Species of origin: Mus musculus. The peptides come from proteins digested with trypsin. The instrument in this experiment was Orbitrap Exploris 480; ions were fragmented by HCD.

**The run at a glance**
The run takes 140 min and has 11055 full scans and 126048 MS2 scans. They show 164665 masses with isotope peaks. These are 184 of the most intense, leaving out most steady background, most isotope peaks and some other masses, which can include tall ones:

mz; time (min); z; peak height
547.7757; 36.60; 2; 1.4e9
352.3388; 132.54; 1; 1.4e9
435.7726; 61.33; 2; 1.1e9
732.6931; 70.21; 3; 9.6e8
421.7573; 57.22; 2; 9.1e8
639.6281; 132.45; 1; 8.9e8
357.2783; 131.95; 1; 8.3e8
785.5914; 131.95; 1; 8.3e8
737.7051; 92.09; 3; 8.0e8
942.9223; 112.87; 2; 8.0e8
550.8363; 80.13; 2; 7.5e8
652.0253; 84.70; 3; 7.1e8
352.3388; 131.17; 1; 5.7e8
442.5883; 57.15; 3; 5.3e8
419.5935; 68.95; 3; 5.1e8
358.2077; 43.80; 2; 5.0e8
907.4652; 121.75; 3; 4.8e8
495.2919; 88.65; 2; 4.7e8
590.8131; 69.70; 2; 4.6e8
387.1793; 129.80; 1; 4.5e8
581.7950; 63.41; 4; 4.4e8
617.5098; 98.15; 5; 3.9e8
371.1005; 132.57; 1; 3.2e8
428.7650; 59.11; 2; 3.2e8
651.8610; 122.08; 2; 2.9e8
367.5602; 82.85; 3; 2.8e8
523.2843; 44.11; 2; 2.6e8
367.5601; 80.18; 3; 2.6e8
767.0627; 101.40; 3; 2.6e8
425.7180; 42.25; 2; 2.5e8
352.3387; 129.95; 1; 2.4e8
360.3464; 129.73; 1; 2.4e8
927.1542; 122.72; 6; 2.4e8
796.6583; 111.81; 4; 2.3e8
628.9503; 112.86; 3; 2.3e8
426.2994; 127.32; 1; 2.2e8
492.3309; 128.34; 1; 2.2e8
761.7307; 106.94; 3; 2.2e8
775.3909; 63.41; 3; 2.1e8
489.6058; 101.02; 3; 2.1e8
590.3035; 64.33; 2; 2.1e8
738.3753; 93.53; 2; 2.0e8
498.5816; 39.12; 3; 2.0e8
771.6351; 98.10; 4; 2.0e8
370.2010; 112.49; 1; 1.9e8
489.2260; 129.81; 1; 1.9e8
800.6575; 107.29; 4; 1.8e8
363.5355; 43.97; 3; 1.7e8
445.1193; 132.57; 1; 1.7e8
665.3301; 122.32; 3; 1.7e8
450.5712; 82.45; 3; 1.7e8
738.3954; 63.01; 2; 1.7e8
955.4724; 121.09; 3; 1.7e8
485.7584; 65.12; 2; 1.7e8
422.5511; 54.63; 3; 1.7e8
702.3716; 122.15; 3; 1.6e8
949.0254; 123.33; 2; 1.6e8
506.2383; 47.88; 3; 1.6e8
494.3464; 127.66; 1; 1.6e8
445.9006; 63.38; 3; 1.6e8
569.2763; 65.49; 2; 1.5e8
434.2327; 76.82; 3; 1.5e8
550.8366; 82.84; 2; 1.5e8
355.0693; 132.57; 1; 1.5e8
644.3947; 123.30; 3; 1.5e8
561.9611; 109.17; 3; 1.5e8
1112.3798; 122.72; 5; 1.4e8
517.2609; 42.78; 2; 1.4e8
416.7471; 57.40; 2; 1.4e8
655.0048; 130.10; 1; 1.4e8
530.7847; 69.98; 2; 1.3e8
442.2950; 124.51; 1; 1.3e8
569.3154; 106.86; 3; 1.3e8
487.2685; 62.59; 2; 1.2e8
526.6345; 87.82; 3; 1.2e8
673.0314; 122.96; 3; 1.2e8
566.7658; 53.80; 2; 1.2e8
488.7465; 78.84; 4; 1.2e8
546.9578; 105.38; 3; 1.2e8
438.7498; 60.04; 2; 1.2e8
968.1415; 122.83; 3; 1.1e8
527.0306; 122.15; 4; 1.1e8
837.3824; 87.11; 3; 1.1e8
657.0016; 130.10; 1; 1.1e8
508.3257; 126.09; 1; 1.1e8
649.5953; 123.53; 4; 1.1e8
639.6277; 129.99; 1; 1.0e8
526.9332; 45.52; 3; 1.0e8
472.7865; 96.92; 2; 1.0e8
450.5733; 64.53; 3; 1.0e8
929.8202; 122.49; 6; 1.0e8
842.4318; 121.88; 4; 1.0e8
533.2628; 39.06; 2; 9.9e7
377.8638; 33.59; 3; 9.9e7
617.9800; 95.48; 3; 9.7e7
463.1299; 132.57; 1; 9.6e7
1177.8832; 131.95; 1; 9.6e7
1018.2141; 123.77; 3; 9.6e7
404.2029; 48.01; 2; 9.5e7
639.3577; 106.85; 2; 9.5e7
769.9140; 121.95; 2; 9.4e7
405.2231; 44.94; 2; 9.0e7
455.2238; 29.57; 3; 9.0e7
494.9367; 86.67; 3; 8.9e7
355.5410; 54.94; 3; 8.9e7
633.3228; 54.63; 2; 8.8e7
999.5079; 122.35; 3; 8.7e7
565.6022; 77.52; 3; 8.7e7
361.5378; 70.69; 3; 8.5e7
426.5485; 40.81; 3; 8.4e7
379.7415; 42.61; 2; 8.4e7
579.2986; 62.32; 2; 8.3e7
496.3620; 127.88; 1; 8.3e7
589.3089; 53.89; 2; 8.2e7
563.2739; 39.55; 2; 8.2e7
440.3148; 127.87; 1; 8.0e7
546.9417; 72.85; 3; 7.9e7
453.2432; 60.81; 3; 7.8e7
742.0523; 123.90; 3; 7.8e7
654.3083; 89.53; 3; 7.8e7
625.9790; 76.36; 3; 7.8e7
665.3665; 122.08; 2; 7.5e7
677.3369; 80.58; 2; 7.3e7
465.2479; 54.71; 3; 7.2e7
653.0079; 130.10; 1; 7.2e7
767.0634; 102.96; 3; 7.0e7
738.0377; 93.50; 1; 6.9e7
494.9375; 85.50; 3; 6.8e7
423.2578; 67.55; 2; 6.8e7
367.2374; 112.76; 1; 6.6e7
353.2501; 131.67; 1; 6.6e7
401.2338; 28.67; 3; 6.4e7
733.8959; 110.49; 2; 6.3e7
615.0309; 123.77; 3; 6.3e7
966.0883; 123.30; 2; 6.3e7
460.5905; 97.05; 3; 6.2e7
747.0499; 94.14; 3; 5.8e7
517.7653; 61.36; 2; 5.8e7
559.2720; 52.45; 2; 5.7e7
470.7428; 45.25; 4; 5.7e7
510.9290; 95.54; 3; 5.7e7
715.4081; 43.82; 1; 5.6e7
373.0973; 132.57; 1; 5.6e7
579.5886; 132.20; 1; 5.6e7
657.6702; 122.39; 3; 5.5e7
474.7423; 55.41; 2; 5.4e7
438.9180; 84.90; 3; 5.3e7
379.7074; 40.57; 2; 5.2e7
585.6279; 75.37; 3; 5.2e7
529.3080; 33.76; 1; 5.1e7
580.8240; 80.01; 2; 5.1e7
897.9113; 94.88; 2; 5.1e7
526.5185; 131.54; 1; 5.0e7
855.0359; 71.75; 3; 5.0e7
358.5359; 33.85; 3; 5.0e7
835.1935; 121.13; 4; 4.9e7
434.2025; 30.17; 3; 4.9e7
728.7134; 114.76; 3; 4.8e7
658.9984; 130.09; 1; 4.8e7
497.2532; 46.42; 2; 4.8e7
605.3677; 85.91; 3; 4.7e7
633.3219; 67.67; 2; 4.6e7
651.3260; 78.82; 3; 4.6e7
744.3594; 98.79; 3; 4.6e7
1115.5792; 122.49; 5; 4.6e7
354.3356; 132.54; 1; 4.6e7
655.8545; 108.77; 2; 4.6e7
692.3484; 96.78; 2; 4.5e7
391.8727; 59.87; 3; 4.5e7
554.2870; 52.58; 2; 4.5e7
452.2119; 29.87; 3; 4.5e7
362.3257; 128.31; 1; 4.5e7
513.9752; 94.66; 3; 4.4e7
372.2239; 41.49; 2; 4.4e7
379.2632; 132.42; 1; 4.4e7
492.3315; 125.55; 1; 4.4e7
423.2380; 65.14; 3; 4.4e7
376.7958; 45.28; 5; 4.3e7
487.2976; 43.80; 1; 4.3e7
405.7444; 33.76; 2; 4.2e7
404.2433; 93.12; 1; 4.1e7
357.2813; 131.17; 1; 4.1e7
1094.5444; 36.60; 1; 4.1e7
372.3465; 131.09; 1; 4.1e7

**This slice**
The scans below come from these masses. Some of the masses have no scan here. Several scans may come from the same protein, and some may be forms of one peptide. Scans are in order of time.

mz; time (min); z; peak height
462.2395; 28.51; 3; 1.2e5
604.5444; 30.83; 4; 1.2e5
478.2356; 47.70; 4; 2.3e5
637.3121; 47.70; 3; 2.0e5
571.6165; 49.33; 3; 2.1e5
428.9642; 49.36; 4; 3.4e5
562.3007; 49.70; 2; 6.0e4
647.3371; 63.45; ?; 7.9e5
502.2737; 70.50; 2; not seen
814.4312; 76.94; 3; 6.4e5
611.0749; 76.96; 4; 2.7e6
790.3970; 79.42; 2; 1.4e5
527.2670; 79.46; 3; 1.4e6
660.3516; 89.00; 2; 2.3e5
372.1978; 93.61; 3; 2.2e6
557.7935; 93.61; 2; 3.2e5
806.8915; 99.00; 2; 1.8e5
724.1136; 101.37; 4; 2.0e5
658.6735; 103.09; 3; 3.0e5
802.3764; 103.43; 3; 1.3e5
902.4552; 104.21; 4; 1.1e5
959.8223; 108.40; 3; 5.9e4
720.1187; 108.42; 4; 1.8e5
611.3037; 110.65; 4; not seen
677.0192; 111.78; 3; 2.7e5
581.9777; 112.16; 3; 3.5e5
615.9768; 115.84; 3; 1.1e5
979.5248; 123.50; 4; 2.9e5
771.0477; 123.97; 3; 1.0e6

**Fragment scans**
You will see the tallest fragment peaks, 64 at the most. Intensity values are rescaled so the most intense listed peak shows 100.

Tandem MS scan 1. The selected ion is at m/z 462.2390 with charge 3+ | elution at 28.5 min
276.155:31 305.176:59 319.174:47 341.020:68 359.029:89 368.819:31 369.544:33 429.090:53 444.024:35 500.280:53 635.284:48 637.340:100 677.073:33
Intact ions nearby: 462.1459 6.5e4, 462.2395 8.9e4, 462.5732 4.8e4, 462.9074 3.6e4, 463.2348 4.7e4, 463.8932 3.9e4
Proposed peptides:
  IRTEHLTEEEK | 90%
Protein: Ankyrin repeat domain-containing protein 13A (Ankrd13a, Q80UP5)
Peak annotations: 276.16 y2, 635.28 y5, 500.28 b4, 637.34 b5, 319.17 b5^2+

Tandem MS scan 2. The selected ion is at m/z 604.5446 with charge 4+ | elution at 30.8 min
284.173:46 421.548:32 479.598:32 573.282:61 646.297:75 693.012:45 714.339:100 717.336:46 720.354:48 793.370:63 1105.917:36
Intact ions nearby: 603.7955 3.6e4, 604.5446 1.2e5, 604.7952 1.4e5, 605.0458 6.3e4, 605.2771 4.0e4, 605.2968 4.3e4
Proposed peptides:
  GTVQTEEKPREDSQLASM[+15.9949]QHK | 60%
Protein: Microtubule-associated protein 4 (Map4, P27546), if the peptide is right
Peak annotations: 284.17 y2, 646.30 y5, 717.34 y6, 793.37 b14^2+, 714.34 y12-H2O^2+, 720.35 b13-H2O^2+

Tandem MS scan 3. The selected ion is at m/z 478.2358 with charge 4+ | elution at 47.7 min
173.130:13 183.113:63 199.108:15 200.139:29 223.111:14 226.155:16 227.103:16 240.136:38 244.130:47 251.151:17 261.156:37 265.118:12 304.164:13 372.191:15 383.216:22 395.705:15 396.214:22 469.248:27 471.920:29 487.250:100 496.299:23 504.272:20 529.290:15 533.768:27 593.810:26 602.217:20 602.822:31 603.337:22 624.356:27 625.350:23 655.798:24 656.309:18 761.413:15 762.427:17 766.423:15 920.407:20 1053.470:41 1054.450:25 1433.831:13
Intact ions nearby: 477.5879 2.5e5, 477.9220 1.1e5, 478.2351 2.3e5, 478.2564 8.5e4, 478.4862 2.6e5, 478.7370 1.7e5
Proposed peptides:
  KEPKPEPMEEDLPENK | 90%
Protein: Stress-induced-phosphoprotein 1 (Stip1, Q60864)
Peak annotations: 261.16 y2, 487.25 y4, 244.13 y4^2+, 469.25 b8^2+, 533.77 b9^2+, 655.80 b11^2+, 372.19 y3-H2O, 240.14 b2-H2O, 602.22 int PMEED

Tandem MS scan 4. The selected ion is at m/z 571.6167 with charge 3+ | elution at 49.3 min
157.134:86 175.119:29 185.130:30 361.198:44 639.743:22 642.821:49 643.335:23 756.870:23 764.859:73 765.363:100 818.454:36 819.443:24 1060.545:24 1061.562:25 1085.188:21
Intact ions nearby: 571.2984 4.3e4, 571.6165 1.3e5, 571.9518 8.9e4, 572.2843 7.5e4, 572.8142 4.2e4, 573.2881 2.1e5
Proposed peptides:
  ALDESHNQSLKEWR | 90%
Protein: Serine/threonine-protein kinase 10 (Stk10, O55098)
Peak annotations: 175.12 y1, 361.20 y2, 818.45 y6, 1060.55 y8, 642.82 y10^2+, 764.86 y12^2+, 185.13 b2, 157.13 a2, 765.36 y12^2+ isotope

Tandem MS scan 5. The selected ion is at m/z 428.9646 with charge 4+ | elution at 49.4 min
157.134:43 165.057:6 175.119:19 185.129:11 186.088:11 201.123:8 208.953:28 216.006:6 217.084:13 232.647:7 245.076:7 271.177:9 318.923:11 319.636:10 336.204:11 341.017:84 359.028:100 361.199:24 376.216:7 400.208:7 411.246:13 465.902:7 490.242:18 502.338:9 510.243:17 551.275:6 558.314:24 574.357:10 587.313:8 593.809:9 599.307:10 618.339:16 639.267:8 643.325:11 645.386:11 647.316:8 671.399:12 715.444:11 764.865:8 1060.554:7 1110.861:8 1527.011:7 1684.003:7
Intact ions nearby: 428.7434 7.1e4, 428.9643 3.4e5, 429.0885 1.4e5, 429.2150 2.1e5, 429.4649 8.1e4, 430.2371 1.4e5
Same neutral mass as scan 4, in a different charge state and at about the same time. Shared peaks include scan 4's b2, y1, y2, y8 and y12^2+.
Proposed peptides:
  ALDESHNQSLKEWR | 99%
Protein: Serine/threonine-protein kinase 10 (Stk10, O55098)
Peak annotations: 175.12 y1, 361.20 y2, 490.24 y3, 618.34 y4, 1060.55 y8, 599.31 y9^2+, 764.87 y12^2+, 510.24 y12^3+, 185.13 b2, 157.13 a2

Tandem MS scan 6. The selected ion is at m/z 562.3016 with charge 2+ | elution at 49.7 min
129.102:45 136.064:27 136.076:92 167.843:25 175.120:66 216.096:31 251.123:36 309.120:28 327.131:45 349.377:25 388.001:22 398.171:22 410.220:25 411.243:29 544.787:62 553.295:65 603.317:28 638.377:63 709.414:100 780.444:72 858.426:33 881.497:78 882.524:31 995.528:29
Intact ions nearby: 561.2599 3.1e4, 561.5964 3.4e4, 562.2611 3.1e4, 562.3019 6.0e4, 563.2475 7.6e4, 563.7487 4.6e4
Proposed peptides:
  QNTAANLHVR | 99%
Protein: Secretory carrier-associated membrane protein 2 (Scamp2, Q9ERN0)
Peak annotations: 175.12 y1, 411.24 y3, 638.38 y5, 709.41 y6, 780.44 y7, 881.50 y8, 995.53 y9, 327.13 b3-NH3, 398.17 b4-NH3, 553.30 parent-H2O^2+, 216.10 int NT

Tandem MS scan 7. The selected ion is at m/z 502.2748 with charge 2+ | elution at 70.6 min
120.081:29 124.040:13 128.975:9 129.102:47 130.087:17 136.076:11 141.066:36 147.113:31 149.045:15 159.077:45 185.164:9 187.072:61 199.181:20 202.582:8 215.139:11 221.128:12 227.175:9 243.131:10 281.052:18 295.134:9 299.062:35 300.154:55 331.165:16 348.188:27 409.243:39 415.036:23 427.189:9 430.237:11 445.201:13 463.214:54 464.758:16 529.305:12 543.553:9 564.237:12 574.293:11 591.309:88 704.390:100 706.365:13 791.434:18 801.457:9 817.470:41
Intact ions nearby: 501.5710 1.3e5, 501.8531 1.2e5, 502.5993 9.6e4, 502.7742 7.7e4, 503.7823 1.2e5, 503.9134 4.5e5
Proposed peptides:
  GELLKDNSK | 99%
Protein: Transaldolase (Taldo1, Q93092)
Peak annotations: 147.11 y1, 348.19 y3, 463.21 y4, 591.31 y5, 704.39 y6, 817.47 y7, 409.24 y7^2+, 187.07 b2, 300.15 b3, 129.10 y1-H2O, 130.09 y1-NH3, 331.17 y3-NH3, 445.20 y4-H2O, 464.76 y8-H2O^2+, 159.08 a2, 199.18 int LL-CO, 227.18 int LL

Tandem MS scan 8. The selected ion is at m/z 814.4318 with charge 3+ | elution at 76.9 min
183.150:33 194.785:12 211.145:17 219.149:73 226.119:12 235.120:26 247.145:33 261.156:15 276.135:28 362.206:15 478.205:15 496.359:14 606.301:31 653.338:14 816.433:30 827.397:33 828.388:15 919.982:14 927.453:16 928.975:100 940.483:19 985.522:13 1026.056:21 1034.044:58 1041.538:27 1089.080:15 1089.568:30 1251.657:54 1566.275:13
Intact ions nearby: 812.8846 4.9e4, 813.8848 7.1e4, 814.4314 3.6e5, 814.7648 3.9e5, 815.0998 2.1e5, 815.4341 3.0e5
Proposed peptides:
  VFQPLPHENKPLTLSSYQTNK | 99%
Protein: Cystatin-B (Cstb, Q62426)
Peak annotations: 261.16 y2, 362.21 y3, 653.34 y5, 827.40 y7, 940.48 y8, 1041.54 y9, 1251.66 y11, 928.98 y16^2+, 985.52 y17^2+, 1034.04 y18^2+, 247.15 b2, 919.98 y16-H2O^2+, 1089.08 y19-H2O^2+, 1089.57 y19-NH3^2+, 219.15 a2, 183.15 int PL-CO, 211.15 int PL, 226.12 int QP, 235.12 int PH, 276.14 int FQ, 478.21 int PHEN, 606.30 int PHENK

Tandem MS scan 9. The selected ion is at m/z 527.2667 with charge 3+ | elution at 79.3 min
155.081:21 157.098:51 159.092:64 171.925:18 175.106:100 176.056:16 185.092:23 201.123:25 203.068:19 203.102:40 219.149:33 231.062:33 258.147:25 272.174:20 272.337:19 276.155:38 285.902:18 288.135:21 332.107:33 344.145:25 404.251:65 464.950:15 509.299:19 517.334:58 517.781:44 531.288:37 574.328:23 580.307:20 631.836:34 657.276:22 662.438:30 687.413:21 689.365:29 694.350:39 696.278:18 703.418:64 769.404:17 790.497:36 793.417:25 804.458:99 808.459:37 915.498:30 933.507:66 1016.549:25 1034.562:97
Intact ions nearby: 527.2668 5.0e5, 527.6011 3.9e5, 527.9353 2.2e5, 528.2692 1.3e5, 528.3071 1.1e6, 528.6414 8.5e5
Proposed peptides:
  TTDDLTETWLKEK | 99%
Protein: Glia maturation factor gamma (Gmfg, Q9ERL7)
Peak annotations: 276.16 y2, 404.25 y3, 517.33 y4, 703.42 y5, 804.46 y6, 933.51 y7, 1034.56 y8, 517.78 y8^2+, 574.33 y9^2+, 631.84 y10^2+, 203.10 b2, 258.15 y2-H2O, 915.50 y7-H2O, 1016.55 y8-H2O, 185.09 b2-H2O, 175.11 a2, 203.07 int DD-CO, 231.06 int DD, 288.14 int TW, 332.11 int TDD, 344.15 int DDL, 159.09 immonium W

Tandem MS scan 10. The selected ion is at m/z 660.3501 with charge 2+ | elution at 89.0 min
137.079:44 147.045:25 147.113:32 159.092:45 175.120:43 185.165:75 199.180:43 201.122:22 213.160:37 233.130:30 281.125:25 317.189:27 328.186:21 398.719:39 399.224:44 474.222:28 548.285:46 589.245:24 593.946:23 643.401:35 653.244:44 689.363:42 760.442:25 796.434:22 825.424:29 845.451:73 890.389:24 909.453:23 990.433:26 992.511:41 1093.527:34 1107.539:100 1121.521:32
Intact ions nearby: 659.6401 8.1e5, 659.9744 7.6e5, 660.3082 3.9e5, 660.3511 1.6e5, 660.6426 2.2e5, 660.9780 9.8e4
Proposed peptides:
  LVDFGVSAQLDR | 90%
Protein: Misshapen-like kinase 1 (Mink1, Q9JM52) (or a close relative)
Peak annotations: 175.12 y1, 689.36 y6, 845.45 y8, 992.51 y9, 1107.54 y10, 213.16 b2, 328.19 b3, 185.17 a2

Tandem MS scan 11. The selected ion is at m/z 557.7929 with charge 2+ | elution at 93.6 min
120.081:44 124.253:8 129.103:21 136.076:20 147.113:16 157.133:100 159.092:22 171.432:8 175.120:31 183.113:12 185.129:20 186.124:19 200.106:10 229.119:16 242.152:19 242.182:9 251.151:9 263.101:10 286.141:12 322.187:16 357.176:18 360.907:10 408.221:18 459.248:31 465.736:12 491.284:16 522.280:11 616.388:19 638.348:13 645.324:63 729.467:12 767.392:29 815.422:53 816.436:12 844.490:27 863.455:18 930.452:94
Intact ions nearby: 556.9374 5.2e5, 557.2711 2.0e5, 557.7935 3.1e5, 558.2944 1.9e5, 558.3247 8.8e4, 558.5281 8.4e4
Proposed peptides:
  ALDGLWHFR | 99%
Protein: Beta-glucuronidase (Gusb, P12265)
Peak annotations: 175.12 y1, 322.19 y2, 459.25 y3, 645.32 y4, 815.42 y6, 408.22 y6^2+, 930.45 y7, 465.74 y7^2+, 522.28 y8^2+, 185.13 b2, 357.18 b4, 157.13 a2, 229.12 int LD, 286.14 int LDG, 120.08 immonium F, 159.09 immonium W

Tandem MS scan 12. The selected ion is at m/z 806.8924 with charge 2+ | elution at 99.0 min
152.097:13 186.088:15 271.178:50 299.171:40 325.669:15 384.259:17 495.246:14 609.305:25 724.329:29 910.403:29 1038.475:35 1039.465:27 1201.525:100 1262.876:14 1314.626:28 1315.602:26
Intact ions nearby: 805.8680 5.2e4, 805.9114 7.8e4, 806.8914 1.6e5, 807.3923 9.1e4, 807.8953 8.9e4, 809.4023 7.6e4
Proposed peptides:
  AGGLIYQWDSYSPR | 99%
Protein: Trafficking protein particle complex subunit 4 (Trappc4, Q9ES56)
Peak annotations: 609.31 y5, 724.33 y6, 910.40 y7, 1038.48 y8, 1201.53 y9, 1314.63 y10, 186.09 b3, 299.17 b4, 271.18 a4

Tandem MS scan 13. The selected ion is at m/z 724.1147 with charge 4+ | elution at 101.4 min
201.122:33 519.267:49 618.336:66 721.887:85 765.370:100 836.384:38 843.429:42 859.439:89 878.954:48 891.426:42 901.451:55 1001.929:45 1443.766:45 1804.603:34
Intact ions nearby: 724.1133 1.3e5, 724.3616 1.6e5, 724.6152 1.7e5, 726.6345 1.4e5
Proposed peptides:
  NHPAVVM[+15.9949]WSVANEPSSALKPAAYYFK | 90%
Protein: Beta-glucuronidase (Gusb, P12265)
Peak annotations: 859.44 y7, 721.89 y13^2+, 843.43 y15^2+, 878.95 y16^2+, 519.27 b5, 618.34 b6, 765.37 b7

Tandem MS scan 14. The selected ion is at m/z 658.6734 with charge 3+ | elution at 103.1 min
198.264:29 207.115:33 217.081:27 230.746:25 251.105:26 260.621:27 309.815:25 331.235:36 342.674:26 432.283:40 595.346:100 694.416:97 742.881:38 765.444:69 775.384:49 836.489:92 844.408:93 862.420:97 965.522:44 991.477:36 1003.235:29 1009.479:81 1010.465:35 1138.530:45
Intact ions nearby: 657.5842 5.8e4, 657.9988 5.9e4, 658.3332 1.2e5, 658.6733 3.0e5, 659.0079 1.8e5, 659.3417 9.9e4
Proposed peptides:
  KTLSESESFEAAVYTLAK | 99%
Protein: N-acylethanolamine-hydrolyzing acid amidase (Naaa, Q9D7V9)
Peak annotations: 331.24 y3, 432.28 y4, 595.35 y5, 694.42 y6, 765.44 y7, 836.49 y8, 775.38 b7, 862.42 b8, 1009.48 b9, 1138.53 b10, 844.41 b8-H2O, 991.48 b9-H2O, 217.08 int SE

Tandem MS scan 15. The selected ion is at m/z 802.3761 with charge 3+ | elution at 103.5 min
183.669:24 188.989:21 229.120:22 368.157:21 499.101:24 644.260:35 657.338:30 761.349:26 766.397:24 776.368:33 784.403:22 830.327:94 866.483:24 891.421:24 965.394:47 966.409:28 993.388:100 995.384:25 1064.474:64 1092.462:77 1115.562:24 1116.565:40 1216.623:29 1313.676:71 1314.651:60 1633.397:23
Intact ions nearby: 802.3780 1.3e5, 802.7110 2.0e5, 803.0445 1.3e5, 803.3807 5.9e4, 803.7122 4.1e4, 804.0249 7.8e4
Proposed peptides:
  RNEDEEGYVPTSYVEVYLDK | 90%
Protein: Formin-binding protein 1 (Fnbp1, Q80TY0)
Peak annotations: 766.40 y6, 1115.56 y9, 1216.62 y10, 1313.68 y11, 657.34 y11^2+, 644.26 b5, 830.33 b7, 993.39 b8, 1092.46 b9, 965.39 a8, 229.12 int VE

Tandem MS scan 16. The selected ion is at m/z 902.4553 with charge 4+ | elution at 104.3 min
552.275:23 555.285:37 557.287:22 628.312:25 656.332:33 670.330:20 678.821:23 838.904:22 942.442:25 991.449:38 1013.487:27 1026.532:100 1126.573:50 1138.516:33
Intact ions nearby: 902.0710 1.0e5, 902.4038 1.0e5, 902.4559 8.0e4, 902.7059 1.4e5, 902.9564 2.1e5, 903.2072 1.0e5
Proposed peptides:
  ANQSRPNSSALETLGGEALTNGGLELPSSVTPSHSK | 90%
Protein: Serine/threonine-protein kinase 10 (Stk10, O55098)
Peak annotations: 555.29 y5, 656.33 y6, 1026.53 y10, 557.29 b5, 942.44 b9, 1013.49 b10, 1126.57 b11, 628.31 b12^2+, 678.82 b13^2+, 670.33 b13-NH3^2+

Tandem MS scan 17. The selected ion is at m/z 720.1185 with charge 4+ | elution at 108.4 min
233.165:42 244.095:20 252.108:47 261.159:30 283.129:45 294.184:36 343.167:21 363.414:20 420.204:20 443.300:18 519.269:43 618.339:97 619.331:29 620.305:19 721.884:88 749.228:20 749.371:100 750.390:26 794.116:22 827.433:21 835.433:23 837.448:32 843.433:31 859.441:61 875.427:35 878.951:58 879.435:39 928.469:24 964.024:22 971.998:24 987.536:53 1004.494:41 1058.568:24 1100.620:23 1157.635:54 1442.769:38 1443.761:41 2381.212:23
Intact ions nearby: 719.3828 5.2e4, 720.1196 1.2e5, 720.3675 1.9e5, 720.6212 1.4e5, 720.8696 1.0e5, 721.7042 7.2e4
Relative to scan 13, this peptide measures about 15.98 Da lighter. The peaks in common include that scan's b5, b6, y7, y13^2+, y15^2+ and y16^2+. Shifted by that mass: that scan's b7 to 749.37.
Proposed peptides:
  NHPAVVMWSVANEPSSALKPAAYYFK | 99%
Protein: Beta-glucuronidase (Gusb, P12265)
Peak annotations: 294.18 y2, 620.31 y4, 859.44 y7, 987.54 y8, 1100.62 y9, 1442.77 y13, 721.88 y13^2+, 843.43 y15^2+, 878.95 y16^2+, 928.47 y17^2+, 619.33 y17^3+, 972.00 y18^2+, 252.11 b2, 420.20 b4, 519.27 b5, 618.34 b6, 749.37 b7, 1004.49 b9-H2O, 244.10 int NE, 1443.76 y13 isotope

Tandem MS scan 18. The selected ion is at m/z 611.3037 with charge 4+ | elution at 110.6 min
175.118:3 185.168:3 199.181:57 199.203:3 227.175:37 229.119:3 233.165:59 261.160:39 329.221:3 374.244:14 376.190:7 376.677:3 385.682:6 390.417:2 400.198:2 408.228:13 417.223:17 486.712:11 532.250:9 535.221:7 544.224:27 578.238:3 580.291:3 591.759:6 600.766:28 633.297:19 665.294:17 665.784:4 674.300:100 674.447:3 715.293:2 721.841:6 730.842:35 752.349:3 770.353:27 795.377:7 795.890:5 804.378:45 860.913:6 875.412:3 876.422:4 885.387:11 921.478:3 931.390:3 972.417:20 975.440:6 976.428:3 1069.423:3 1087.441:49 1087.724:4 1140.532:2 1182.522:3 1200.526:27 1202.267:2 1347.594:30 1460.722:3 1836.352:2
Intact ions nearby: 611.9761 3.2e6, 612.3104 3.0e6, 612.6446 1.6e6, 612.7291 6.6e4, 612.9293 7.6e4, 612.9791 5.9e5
Proposed peptides: unidentified
Part of the spectrum fits: ILFIFIDSDHTDNQR [z=3] - 175.12 y1, 227.18 b2, 374.24 b3, 417.22 y3, 532.25 y4, 633.30 y5, 770.35 y6, 972.42 y8, 1087.44 y9, 1200.53 y10, 1347.59 y11

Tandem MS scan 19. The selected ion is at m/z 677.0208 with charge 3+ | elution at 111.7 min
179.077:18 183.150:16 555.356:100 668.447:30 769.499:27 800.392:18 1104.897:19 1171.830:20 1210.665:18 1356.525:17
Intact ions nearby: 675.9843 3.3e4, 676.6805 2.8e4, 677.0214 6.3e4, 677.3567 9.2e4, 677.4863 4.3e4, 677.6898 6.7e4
Proposed peptides:
  VTTTESVTDYYTLPIGIR | 60%
Protein: Beta-glucuronidase (Gusb, P12265), if the peptide is right
Peak annotations: 555.36 y5, 668.45 y6, 769.50 y7, 1210.67 y10

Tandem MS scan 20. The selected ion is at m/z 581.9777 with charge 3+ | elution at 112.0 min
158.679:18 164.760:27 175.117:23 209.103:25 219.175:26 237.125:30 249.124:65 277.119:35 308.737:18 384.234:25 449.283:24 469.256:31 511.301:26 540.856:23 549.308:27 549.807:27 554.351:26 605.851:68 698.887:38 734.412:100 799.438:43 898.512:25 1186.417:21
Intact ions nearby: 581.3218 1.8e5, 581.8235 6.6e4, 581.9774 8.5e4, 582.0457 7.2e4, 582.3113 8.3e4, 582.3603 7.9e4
Proposed peptides:
  FEAWLAEVEGRLPAR | 90%
Protein: Formin-binding protein 1 (Fnbp1, Q80TY0)
Peak annotations: 175.12 y1, 549.31 y10^2+, 605.85 y11^2+, 698.89 y12^2+, 734.41 y13^2+, 277.12 b2, 249.12 a2, 549.81 y10^2+ isotope

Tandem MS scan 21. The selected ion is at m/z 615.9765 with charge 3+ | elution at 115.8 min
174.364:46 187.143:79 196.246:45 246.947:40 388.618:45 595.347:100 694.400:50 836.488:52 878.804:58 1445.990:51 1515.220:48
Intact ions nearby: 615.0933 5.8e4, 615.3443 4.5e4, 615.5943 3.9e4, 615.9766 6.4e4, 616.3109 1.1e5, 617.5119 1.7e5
Compared with scan 14, the neutral mass is about 128.09 Da lighter. Shared peaks include that scan's y5, y6 and y8.
Proposed peptides:
  TLSESESFEAAVYTLAK | 60%
Protein: N-acylethanolamine-hydrolyzing acid amidase (Naaa, Q9D7V9), if the peptide is right
Peak annotations: 595.35 y5, 694.40 y6, 836.49 y8, 187.14 a2

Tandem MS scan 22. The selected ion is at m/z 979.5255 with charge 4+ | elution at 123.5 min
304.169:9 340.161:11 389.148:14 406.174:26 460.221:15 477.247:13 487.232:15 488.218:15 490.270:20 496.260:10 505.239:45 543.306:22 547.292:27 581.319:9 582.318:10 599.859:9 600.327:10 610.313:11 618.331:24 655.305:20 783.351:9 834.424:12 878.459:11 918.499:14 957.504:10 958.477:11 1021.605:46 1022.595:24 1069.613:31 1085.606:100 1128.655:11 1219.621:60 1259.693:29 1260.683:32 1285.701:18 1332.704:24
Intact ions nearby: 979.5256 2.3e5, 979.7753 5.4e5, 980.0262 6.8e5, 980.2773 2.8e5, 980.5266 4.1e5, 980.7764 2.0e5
Proposed peptides:
  NSFGVIPSTPLAIHTPLMPNQSIDVSLPLNTLGPVM[+15.9949]K | 60%
Protein: AP-2 complex subunit beta (Ap2b1, Q9DBG3), if the peptide is right
Peak annotations: 490.27 y4, 547.29 y5, 1085.61 y10, 543.31 y10^2+, 406.17 b4, 505.24 b5, 618.33 b6, 1021.61 y10-CH4SO, 389.15 b4-NH3, 487.23 b5-H2O, 488.22 b5-NH3, 477.25 a5, 340.16 int PNQ, 655.31 int PNQSID

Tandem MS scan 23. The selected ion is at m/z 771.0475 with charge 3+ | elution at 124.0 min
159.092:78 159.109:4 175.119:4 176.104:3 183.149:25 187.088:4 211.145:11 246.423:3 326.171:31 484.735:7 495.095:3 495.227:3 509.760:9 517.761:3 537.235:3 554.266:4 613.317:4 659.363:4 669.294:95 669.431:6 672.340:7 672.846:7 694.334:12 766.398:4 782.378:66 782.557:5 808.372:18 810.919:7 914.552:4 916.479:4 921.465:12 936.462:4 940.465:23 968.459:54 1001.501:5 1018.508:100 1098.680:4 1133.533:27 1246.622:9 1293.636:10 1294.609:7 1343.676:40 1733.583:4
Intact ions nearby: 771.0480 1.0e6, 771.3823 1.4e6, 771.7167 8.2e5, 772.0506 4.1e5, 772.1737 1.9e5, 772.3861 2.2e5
Proposed peptides:
  DRGGPADIWPLDPLNGEWFR | 99%
Protein: N-acylethanolamine-hydrolyzing acid amidase (Naaa, Q9D7V9)
Peak annotations: 175.12 y1, 694.33 y5, 808.37 y6, 921.47 y7, 1018.51 y8, 509.76 y8^2+, 1133.53 y9, 1246.62 y10, 1343.68 y11, 672.34 y11^2+, 554.27 b6, 669.29 b7, 782.38 b8, 968.46 b9, 484.74 b9^2+, 1293.64 b12, 537.24 b6-NH3, 940.47 a9, 183.15 int PL-CO, 211.15 int PL, 326.17 int PLD, 159.09 immonium W, 672.85 y11^2+ isotope

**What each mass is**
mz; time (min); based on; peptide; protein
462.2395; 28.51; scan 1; IRTEHLTEEEK; Ankrd13a
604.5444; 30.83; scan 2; GTVQTEEKPREDSQLASM[+15.9949]QHK (uncertain); Map4, if the peptide is right
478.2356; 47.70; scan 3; KEPKPEPMEEDLPENK; Stip1
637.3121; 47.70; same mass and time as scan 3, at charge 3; KEPKPEPMEEDLPENK; Stip1
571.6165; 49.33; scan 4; ALDESHNQSLKEWR; Stk10
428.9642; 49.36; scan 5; ALDESHNQSLKEWR; Stk10
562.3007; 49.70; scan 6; QNTAANLHVR; Scamp2
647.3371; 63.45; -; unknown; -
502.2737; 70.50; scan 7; GELLKDNSK; Taldo1
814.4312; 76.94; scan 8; VFQPLPHENKPLTLSSYQTNK; Cstb
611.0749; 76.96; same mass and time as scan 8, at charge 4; VFQPLPHENKPLTLSSYQTNK; Cstb
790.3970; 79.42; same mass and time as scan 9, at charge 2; TTDDLTETWLKEK; Gmfg
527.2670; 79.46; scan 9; TTDDLTETWLKEK; Gmfg
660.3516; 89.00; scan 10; LVDFGVSAQLDR; Mink1 (or a close relative)
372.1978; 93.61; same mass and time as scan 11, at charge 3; ALDGLWHFR; Gusb
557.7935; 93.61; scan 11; ALDGLWHFR; Gusb
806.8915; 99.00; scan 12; AGGLIYQWDSYSPR; Trappc4
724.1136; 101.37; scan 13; NHPAVVM[+15.9949]WSVANEPSSALKPAAYYFK; Gusb
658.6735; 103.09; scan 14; KTLSESESFEAAVYTLAK; Naaa
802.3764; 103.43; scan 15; RNEDEEGYVPTSYVEVYLDK; Fnbp1
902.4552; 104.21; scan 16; ANQSRPNSSALETLGGEALTNGGLELPSSVTPSHSK; Stk10
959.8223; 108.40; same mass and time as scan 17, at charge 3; NHPAVVMWSVANEPSSALKPAAYYFK; Gusb
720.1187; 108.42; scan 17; NHPAVVMWSVANEPSSALKPAAYYFK; Gusb
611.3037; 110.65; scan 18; unknown; -
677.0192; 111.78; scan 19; VTTTESVTDYYTLPIGIR (uncertain); Gusb, if the peptide is right
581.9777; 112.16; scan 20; FEAWLAEVEGRLPAR; Fnbp1
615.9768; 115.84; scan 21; TLSESESFEAAVYTLAK (uncertain); Naaa, if the peptide is right
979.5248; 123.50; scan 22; NSFGVIPSTPLAIHTPLMPNQSIDVSLPLNTLGPVM[+15.9949]K (uncertain); Ap2b1, if the peptide is right
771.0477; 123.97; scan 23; DRGGPADIWPLDPLNGEWFR; Naaa

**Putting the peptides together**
- Scans 4, 5 and 16: 2 peptides of Serine/threonine-protein kinase 10 (Stk10, O55098). These scans cover residues 446-481 and 900-913 of its 966 residues.
- Scans 11, 13 and 17: 2 peptides of Beta-glucuronidase (Gusb, P12265). These scans cover residues 40-48 and 435-460 of its 648 residues. Scan 19 may belong here too.
- Scans 14 and 23: 2 peptides of N-acylethanolamine-hydrolyzing acid amidase (Naaa, Q9D7V9). These scans cover residues 227-244 and 269-288 of its 362 residues. Scan 21 may belong here too.
- Scans 15 and 20: 2 peptides of Formin-binding protein 1 (Fnbp1, Q80TY0). These scans cover residues 474-488 and 592-611 of its 616 residues.